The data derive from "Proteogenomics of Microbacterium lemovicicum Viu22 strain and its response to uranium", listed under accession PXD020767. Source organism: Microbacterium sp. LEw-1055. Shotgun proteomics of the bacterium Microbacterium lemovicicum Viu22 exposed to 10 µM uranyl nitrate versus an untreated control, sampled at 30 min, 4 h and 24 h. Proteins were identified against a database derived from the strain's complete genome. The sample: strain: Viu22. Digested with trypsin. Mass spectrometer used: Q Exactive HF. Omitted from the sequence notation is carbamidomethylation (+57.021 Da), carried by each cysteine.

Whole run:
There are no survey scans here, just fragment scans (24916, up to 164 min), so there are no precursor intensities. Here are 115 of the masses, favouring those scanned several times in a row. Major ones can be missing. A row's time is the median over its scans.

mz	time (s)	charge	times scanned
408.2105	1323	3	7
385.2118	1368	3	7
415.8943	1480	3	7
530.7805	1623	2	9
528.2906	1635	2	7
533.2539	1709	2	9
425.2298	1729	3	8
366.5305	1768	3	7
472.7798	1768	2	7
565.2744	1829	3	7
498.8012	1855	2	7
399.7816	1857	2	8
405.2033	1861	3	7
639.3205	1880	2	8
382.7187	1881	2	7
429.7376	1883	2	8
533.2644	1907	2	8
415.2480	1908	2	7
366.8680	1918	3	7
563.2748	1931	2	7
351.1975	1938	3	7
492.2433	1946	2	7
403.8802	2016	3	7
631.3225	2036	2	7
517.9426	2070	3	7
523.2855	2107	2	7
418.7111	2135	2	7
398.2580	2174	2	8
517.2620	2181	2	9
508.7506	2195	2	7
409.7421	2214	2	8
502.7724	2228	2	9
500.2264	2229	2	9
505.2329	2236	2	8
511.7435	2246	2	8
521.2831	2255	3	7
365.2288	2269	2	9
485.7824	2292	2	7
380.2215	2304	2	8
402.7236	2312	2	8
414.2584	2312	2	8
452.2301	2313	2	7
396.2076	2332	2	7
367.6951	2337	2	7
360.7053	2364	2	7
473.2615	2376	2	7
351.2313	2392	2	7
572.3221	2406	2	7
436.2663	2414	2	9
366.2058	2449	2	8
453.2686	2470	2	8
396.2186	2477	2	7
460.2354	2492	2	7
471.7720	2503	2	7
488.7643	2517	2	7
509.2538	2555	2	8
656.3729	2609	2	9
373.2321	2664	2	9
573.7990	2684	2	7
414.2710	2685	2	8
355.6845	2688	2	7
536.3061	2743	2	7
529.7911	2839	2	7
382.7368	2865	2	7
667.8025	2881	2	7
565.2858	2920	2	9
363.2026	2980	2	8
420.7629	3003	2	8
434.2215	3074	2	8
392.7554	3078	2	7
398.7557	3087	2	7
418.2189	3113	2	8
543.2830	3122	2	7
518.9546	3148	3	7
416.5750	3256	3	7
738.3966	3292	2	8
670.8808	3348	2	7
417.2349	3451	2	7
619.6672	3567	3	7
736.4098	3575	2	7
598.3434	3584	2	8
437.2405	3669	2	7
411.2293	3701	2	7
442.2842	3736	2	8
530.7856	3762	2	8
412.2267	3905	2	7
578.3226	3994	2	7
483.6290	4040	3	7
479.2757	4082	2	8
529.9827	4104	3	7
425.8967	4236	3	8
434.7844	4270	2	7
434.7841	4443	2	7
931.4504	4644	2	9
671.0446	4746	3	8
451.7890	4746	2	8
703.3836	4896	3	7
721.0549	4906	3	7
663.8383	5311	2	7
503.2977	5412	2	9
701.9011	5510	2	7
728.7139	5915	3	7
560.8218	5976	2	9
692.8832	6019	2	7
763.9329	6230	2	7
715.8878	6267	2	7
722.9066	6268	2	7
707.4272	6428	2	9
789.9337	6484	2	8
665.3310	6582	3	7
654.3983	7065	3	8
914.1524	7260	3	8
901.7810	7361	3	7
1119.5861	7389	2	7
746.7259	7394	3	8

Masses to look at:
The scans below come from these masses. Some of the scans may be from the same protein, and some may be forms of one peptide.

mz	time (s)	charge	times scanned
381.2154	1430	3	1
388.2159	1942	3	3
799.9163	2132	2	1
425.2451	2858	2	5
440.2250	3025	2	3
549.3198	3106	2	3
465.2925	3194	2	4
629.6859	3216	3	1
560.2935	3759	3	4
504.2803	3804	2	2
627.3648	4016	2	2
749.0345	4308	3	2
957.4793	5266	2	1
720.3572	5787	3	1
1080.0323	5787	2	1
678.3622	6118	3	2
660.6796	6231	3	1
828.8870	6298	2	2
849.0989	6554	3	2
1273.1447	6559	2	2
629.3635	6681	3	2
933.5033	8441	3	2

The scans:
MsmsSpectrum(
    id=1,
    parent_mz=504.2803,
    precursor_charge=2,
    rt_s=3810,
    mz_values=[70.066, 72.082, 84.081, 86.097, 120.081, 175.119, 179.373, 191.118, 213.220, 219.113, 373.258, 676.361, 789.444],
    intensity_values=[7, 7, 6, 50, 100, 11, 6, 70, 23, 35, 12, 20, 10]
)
Candidate peptides:
#1 AFLSTDVVR	very strong
Marked peaks: 72.082 = immonium V, 86.097 = immonium L/I, 120.081 = immonium F, 175.119 = y1, 191.118 = a2, 219.113 = b2, 373.258 = y3, 676.361 = y6, 789.444 = y7

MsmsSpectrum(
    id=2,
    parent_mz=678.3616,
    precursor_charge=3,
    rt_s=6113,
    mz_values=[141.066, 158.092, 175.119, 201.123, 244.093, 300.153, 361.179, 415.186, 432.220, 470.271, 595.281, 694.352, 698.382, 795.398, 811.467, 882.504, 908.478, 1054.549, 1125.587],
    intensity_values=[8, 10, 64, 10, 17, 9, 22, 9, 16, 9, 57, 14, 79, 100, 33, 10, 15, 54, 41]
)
Candidate peptides:
#1 VRDVIDLAGDAITVYAGER	very strong
Marked peaks: 158.092 = y1-NH3, 175.119 = y1, 201.123 = TV internal, 244.093 = AGD internal, 300.153 = DLA internal, 361.179 = y3, 432.220 = y4, 470.271 = b4, 595.281 = y5, 694.352 = y6, 698.382 = b6, 795.398 = y7, 811.467 = b7, 882.504 = b8, 908.478 = y8, 1054.549 = b10, 1125.587 = b11

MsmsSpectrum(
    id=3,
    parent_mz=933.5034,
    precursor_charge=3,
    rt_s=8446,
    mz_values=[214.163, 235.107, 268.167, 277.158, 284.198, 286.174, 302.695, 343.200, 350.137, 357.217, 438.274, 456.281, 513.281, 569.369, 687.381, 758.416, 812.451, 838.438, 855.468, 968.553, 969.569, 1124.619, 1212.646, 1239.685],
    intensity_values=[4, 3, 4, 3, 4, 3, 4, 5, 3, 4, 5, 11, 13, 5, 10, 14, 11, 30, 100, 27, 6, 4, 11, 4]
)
Candidate peptides:
#1 VALTALQDLATDLYADGVIPASTRPLN	strong
Marked peaks: 235.107 = YA internal, 268.167 = ALT-H2O internal, 284.198 = b3, 286.174 = ALT internal, 343.200 = y3, 350.137 = YAD internal, 438.274 = b5-H2O, 456.281 = b5, 513.281 = PASTR internal, 569.369 = b6, 687.381 = y6, 758.416 = y7, 812.451 = b8, 838.438 = y8-NH3, 855.468 = y8, 968.553 = y9, 1212.646 = b12, 1239.685 = y12

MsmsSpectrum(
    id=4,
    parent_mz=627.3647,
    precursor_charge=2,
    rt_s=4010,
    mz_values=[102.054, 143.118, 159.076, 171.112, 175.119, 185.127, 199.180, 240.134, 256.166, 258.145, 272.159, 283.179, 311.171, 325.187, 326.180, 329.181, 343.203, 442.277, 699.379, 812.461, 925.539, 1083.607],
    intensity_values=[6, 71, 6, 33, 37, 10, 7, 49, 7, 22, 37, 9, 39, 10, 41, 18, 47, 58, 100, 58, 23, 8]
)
Candidate peptides:
#1 AVSALIAGEVPAR	very strong
Marked peaks: 102.054 = immonium E, 143.118 = a2, 159.076 = SA internal, 171.112 = b2, 175.119 = y1, 185.127 = AL internal, 240.134 = b3-H2O, 258.145 = b3, 272.159 = SAL internal, 311.171 = b4-H2O, 326.180 = y3-NH3, 329.181 = b4, 343.203 = y3, 442.277 = y4, 699.379 = y7, 812.461 = b9, 925.539 = y9, 1083.607 = y11

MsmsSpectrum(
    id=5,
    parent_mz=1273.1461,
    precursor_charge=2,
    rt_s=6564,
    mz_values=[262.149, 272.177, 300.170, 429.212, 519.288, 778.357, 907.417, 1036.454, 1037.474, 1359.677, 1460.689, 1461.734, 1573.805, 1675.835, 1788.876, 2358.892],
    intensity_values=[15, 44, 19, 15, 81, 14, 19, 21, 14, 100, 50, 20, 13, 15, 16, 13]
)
Candidate peptides:
#1 WLETAGVNTLTPLIEESGDGTVSR	strong
Marked peaks: 262.149 = y2, 272.177 = a2, 300.170 = b2, 429.212 = b3, 519.288 = y5, 778.357 = y8, 907.417 = y9, 1036.454 = y10, 1359.677 = y13, 1573.805 = y15, 1788.876 = y17

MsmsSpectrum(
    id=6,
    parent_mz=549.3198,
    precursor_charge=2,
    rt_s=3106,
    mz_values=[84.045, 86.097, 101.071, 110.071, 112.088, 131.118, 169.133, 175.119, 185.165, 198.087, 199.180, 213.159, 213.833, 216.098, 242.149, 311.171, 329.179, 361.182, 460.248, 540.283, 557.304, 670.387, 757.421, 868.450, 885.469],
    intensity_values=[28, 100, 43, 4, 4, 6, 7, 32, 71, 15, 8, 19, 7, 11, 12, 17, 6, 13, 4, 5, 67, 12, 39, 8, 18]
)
Candidate peptides:
#1 VLQSLPVGER	very strong
Source protein: Argininosuccinate synthase (argG, A0A147F572, Microbacterium testaceum)
Marked peaks: 84.045 = immonium E-H2O, 86.097 = immonium L/I, 101.071 = immonium Q, 112.088 = immonium R-NH3, 175.119 = y1, 185.165 = a2, 198.087 = QS-H2O internal, 213.159 = b2, 216.098 = QS internal, 242.149 = LQ internal, 311.171 = LQS-H2O internal, 329.179 = LQS internal, 361.182 = y3, 460.248 = y4, 540.283 = y5-NH3, 557.304 = y5, 670.387 = y6, 757.421 = y7, 868.450 = y8-NH3, 885.469 = y8

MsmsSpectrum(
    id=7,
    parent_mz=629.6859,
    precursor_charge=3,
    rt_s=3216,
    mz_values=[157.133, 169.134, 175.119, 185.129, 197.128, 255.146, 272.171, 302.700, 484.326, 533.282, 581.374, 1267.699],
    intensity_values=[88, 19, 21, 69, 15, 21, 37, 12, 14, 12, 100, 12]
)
Candidate peptides:
#1 ALVAQHPVSASSSAPVLPR	strong
Marked peaks: 157.133 = a2, 169.134 = PV-CO internal, 175.119 = y1, 185.129 = b2, 197.128 = PV internal, 255.146 = y2-NH3, 272.171 = y2, 484.326 = y4, 581.374 = y5, 1267.699 = y13

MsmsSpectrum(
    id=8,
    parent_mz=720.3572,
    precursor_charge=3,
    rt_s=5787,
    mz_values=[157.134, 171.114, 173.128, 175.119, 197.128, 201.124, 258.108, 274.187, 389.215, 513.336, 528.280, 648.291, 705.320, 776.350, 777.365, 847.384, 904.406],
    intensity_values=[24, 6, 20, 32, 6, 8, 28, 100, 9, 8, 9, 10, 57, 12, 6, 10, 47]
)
Candidate peptides:
#1 AADAGGISLVAESIGAAGSGDDVR	strong
Marked peaks: 171.114 = GI internal, 173.128 = IS-CO internal, 175.119 = y1, 201.124 = IS internal, 258.108 = b3, 274.187 = y2, 389.215 = y3, 648.291 = y6, 705.320 = y7, 776.350 = y8, 847.384 = y9, 904.406 = y10

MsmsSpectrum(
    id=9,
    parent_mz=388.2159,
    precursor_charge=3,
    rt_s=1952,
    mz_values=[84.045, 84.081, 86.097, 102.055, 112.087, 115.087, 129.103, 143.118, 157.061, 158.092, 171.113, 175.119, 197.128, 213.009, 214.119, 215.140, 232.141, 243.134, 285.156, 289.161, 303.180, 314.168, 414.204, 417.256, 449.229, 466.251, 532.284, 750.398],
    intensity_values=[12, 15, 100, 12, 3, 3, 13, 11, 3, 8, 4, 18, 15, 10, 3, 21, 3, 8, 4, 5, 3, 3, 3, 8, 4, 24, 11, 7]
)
Candidate peptides:
#1 LEAVNAVPHGR	very strong
Marked peaks: 84.045 = immonium E-H2O, 86.097 = immonium L/I, 102.055 = immonium E, 112.087 = immonium R-NH3, 143.118 = AV-CO internal, 158.092 = y1-NH3, 171.113 = AV internal, 175.119 = y1, 197.128 = VP internal, 214.119 = VN internal, 215.140 = a2, 232.141 = y2, 243.134 = b2, 285.156 = AVN internal, 314.168 = b3, 449.229 = y4-NH3, 466.251 = y4, 750.398 = y7

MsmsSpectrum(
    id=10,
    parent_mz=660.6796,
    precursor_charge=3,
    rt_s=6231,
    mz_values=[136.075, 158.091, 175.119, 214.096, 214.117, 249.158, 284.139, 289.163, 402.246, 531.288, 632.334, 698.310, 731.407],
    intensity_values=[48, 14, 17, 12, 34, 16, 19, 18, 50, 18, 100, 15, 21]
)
Candidate peptides:
#1 IYKPWLDADFVTELGGR	strong
Source protein: Argininosuccinate synthase (argG, A0A147F572, Microbacterium testaceum)
Marked peaks: 136.075 = immonium Y, 158.091 = y1-NH3, 175.119 = y1, 249.158 = a2, 284.139 = PW internal, 289.163 = y3, 402.246 = y4, 531.288 = y5, 632.334 = y6, 698.310 = PWLDAD internal, 731.407 = y7

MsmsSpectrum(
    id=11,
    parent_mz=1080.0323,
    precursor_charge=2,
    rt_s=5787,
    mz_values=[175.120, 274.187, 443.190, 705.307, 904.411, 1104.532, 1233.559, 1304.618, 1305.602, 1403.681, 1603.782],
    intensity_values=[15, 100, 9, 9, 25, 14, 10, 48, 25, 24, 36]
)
The same neutral mass as scan 8, at another charge and at about the same time. Shared peaks include scan 8's y1, y2, y7 and y10.
Candidate peptides:
#1 AADAGGISLVAESIGAAGSGDDVR	strong
Marked peaks: 175.120 = y1, 274.187 = y2, 443.190 = b6, 705.307 = y7, 904.411 = y10, 1104.532 = y12, 1233.559 = y13, 1304.618 = y14, 1403.681 = y15, 1603.782 = y17

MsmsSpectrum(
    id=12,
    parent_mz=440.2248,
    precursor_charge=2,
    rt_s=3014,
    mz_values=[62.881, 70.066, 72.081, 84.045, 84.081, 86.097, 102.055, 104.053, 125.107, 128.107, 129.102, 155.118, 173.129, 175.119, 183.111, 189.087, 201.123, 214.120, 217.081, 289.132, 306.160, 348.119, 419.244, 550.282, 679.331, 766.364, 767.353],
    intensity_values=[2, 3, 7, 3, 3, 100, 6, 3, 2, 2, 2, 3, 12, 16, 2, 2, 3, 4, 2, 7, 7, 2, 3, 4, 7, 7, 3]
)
Candidate peptides:
#1 LSEMIMR	very strong
Marked peaks: 84.045 = immonium E-H2O, 86.097 = immonium L/I, 102.055 = immonium E, 104.053 = immonium M, 173.129 = a2, 175.119 = y1, 183.111 = b2-H2O, 189.087 = SE-CO internal, 201.123 = b2, 217.081 = SE internal, 289.132 = y2-NH3, 306.160 = y2, 419.244 = y3, 550.282 = y4, 679.331 = y5, 766.364 = y6

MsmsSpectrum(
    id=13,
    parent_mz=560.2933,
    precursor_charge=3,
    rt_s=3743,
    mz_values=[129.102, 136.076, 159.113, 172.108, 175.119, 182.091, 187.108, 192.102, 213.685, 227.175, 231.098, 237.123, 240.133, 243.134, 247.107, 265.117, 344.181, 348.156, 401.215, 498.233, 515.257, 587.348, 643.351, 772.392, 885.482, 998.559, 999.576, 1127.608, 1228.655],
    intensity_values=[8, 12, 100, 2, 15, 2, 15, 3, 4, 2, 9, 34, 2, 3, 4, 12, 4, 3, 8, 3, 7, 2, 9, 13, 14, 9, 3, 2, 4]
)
Candidate peptides:
#1 SVTYTELLEKNPER	very strong
Marked peaks: 136.076 = immonium Y, 159.113 = a2, 175.119 = y1, 187.108 = b2, 227.175 = LL internal, 231.098 = TE internal, 237.123 = TY-CO internal, 243.134 = EL internal, 247.107 = TY-H2O internal, 265.117 = TY internal, 344.181 = TEL internal, 401.215 = y3, 498.233 = y4-NH3, 515.257 = y4, 643.351 = y5, 772.392 = y6, 885.482 = y7, 998.559 = y8, 1127.608 = y9, 1228.655 = y10

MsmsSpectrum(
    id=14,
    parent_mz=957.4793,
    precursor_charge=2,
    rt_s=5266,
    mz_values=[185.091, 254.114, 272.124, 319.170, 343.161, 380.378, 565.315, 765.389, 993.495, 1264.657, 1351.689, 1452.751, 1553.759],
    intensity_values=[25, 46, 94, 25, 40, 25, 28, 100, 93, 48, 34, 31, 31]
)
Candidate peptides:
#1 STTATTSGTLLDAEVFSGR	strong
Marked peaks: 272.124 = b3-H2O, 319.170 = y3, 343.161 = b4-H2O, 565.315 = y5, 765.389 = y7, 993.495 = y9, 1264.657 = y12, 1351.689 = y13, 1452.751 = y14, 1553.759 = y15

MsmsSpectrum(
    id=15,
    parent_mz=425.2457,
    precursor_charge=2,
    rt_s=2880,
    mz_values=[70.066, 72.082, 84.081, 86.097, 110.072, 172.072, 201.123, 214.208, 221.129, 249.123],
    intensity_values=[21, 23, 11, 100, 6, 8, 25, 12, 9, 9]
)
Candidate peptides:
#1 GNIVTFAK	weak
Marked peaks: 72.082 = immonium V, 84.081 = immonium K-NH3, 86.097 = immonium L/I, 172.072 = b2, 201.123 = y2-NH3, 221.129 = TF-CO internal, 249.123 = TF internal

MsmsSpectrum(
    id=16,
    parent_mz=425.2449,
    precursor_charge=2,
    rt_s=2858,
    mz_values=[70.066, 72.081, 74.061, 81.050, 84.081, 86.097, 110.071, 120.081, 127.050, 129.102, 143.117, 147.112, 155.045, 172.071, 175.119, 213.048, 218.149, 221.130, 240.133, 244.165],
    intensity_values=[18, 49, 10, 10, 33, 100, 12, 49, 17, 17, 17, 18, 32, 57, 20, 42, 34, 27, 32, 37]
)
Candidate peptides:
#1 GNIVTFAK	strong
Marked peaks: 72.081 = immonium V, 74.061 = immonium T, 84.081 = immonium K-NH3, 86.097 = immonium L/I, 120.081 = immonium F, 129.102 = y1-H2O, 147.112 = y1, 155.045 = b2-NH3, 172.071 = b2, 218.149 = y2

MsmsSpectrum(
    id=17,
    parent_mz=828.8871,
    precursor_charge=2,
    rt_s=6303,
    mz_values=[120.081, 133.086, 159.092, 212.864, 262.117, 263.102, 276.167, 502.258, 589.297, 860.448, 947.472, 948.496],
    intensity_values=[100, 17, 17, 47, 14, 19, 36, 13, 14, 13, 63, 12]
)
Candidate peptides:
#1 FDFNWSSALSPETR	strong
Marked peaks: 120.081 = immonium F, 159.092 = immonium W, 262.117 = FN internal, 263.102 = b2, 276.167 = y2, 502.258 = y4, 589.297 = y5, 860.448 = y8, 947.472 = y9

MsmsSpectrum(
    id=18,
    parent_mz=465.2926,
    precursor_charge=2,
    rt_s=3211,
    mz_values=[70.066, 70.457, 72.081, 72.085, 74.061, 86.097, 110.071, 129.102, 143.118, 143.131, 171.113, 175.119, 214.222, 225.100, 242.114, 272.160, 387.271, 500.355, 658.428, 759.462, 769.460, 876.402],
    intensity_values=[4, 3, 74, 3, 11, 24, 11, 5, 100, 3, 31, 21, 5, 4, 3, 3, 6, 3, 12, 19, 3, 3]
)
Candidate peptides:
#1 AVTGTLLVR	very strong
Source protein: Argininosuccinate synthase (argG, A0A147F572, Microbacterium testaceum)
Marked peaks: 72.081 = immonium V, 74.061 = immonium T, 86.097 = immonium L/I, 143.118 = a2, 171.113 = b2, 175.119 = y1, 272.160 = b3, 387.271 = y3, 500.355 = y4, 658.428 = y6

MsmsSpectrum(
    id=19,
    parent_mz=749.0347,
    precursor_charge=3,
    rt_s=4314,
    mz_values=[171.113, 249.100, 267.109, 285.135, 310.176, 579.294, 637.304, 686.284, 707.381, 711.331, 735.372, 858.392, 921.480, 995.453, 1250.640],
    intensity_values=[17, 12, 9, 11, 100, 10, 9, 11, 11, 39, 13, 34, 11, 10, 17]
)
Candidate peptides:
#1 GLVGDHGVSVSIEHFGASADYK	strong
Marked peaks: 171.113 = b2, 249.100 = EH-H2O internal, 267.109 = EH internal, 285.135 = HF internal, 310.176 = y2, 579.294 = b6, 707.381 = a8, 711.331 = y7, 735.372 = b8, 858.392 = y8, 921.480 = b10, 995.453 = y9, 1250.640 = b13

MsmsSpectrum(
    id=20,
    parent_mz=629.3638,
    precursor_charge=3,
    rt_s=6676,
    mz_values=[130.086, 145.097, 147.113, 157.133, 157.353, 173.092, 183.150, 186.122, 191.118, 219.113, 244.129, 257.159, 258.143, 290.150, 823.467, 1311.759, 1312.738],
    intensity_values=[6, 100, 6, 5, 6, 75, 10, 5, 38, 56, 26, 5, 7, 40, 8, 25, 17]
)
Candidate peptides:
#1 TAAFALPILDRLDLTQK	strong
Marked peaks: 130.086 = y1-NH3, 145.097 = a2, 147.113 = y1, 173.092 = b2, 191.118 = AF-CO internal, 219.113 = AF internal, 244.129 = b3, 257.159 = y2-H2O, 258.143 = y2-NH3, 290.150 = AAF internal, 1311.759 = y11

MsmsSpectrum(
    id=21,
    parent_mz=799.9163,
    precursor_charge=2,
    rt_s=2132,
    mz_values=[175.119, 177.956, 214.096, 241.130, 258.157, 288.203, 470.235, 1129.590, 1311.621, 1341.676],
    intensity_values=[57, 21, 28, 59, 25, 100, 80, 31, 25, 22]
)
Candidate peptides:
#1 TRPDGQGGVVGTGELR	strong
Marked peaks: 175.119 = y1, 241.130 = b2-NH3, 258.157 = b2, 288.203 = y2, 470.235 = b4, 1129.590 = y12, 1311.621 = b14, 1341.676 = y14

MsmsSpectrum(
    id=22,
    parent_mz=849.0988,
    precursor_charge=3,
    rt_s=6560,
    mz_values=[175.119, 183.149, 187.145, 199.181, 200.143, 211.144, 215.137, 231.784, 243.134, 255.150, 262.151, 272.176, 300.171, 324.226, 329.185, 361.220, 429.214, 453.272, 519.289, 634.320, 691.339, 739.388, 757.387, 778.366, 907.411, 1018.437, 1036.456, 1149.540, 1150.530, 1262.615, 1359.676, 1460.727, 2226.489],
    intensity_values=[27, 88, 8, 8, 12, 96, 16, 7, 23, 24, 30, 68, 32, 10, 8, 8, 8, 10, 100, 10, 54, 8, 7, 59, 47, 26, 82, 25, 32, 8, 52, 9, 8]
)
The same neutral mass as scan 5, in a different charge state and at about the same time. The peaks in common include that scan's b2, b3, y2, y5, y8, y9, y10 and y13.
Candidate peptides:
#1 WLETAGVNTLTPLIEESGDGTVSR	very strong
Marked peaks: 175.119 = y1, 183.149 = PL-CO internal, 187.145 = TL-CO internal, 211.144 = PL internal, 215.137 = TL internal, 243.134 = LE internal, 262.151 = y2, 272.176 = a2, 300.171 = b2, 324.226 = PLI internal, 329.185 = NTL internal, 361.220 = y3, 429.214 = b3, 453.272 = PLIE internal, 519.289 = y5, 634.320 = y6, 691.339 = y7, 757.387 = b7, 778.366 = y8, 907.411 = y9, 1018.437 = y10-H2O, 1036.456 = y10, 1149.540 = y11, 1262.615 = y12, 1359.676 = y13, 1460.727 = y14

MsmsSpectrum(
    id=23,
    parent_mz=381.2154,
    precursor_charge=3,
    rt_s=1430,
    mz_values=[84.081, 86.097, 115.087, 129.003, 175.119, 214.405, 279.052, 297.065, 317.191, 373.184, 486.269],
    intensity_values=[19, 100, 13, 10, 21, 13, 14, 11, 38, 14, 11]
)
Candidate peptides:
#1 ITRDPEIAAR	moderate
Marked peaks: 86.097 = immonium L/I, 175.119 = y1, 317.191 = y3, 373.184 = TRD internal, 486.269 = b4

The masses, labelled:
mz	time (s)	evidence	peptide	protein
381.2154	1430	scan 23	ITRDPEIAAR (uncertain)	-
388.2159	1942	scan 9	LEAVNAVPHGR	-
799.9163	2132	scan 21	TRPDGQGGVVGTGELR	-
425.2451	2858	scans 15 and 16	GNIVTFAK	-
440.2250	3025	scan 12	LSEMIMR	-
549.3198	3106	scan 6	VLQSLPVGER	argG
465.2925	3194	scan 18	AVTGTLLVR	argG
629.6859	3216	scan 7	ALVAQHPVSASSSAPVLPR	-
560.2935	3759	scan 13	SVTYTELLEKNPER	-
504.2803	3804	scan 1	AFLSTDVVR	-
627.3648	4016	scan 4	AVSALIAGEVPAR	-
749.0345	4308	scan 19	GLVGDHGVSVSIEHFGASADYK	-
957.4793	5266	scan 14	STTATTSGTLLDAEVFSGR	-
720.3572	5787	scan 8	AADAGGISLVAESIGAAGSGDDVR	-
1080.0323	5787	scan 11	AADAGGISLVAESIGAAGSGDDVR	-
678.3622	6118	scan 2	VRDVIDLAGDAITVYAGER	-
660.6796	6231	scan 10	IYKPWLDADFVTELGGR	argG
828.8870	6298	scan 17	FDFNWSSALSPETR	-
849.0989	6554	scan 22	WLETAGVNTLTPLIEESGDGTVSR	-
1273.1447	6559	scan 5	WLETAGVNTLTPLIEESGDGTVSR	-
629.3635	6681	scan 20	TAAFALPILDRLDLTQK	-
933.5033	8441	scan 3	VALTALQDLATDLYADGVIPASTRPLN	-

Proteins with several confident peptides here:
- Scans 6, 10 and 18: 3 peptides of Argininosuccinate synthase (argG, A0A147F572, Microbacterium testaceum). These scans cover residues 4-13, 108-116 and 153-169 of its 480 residues.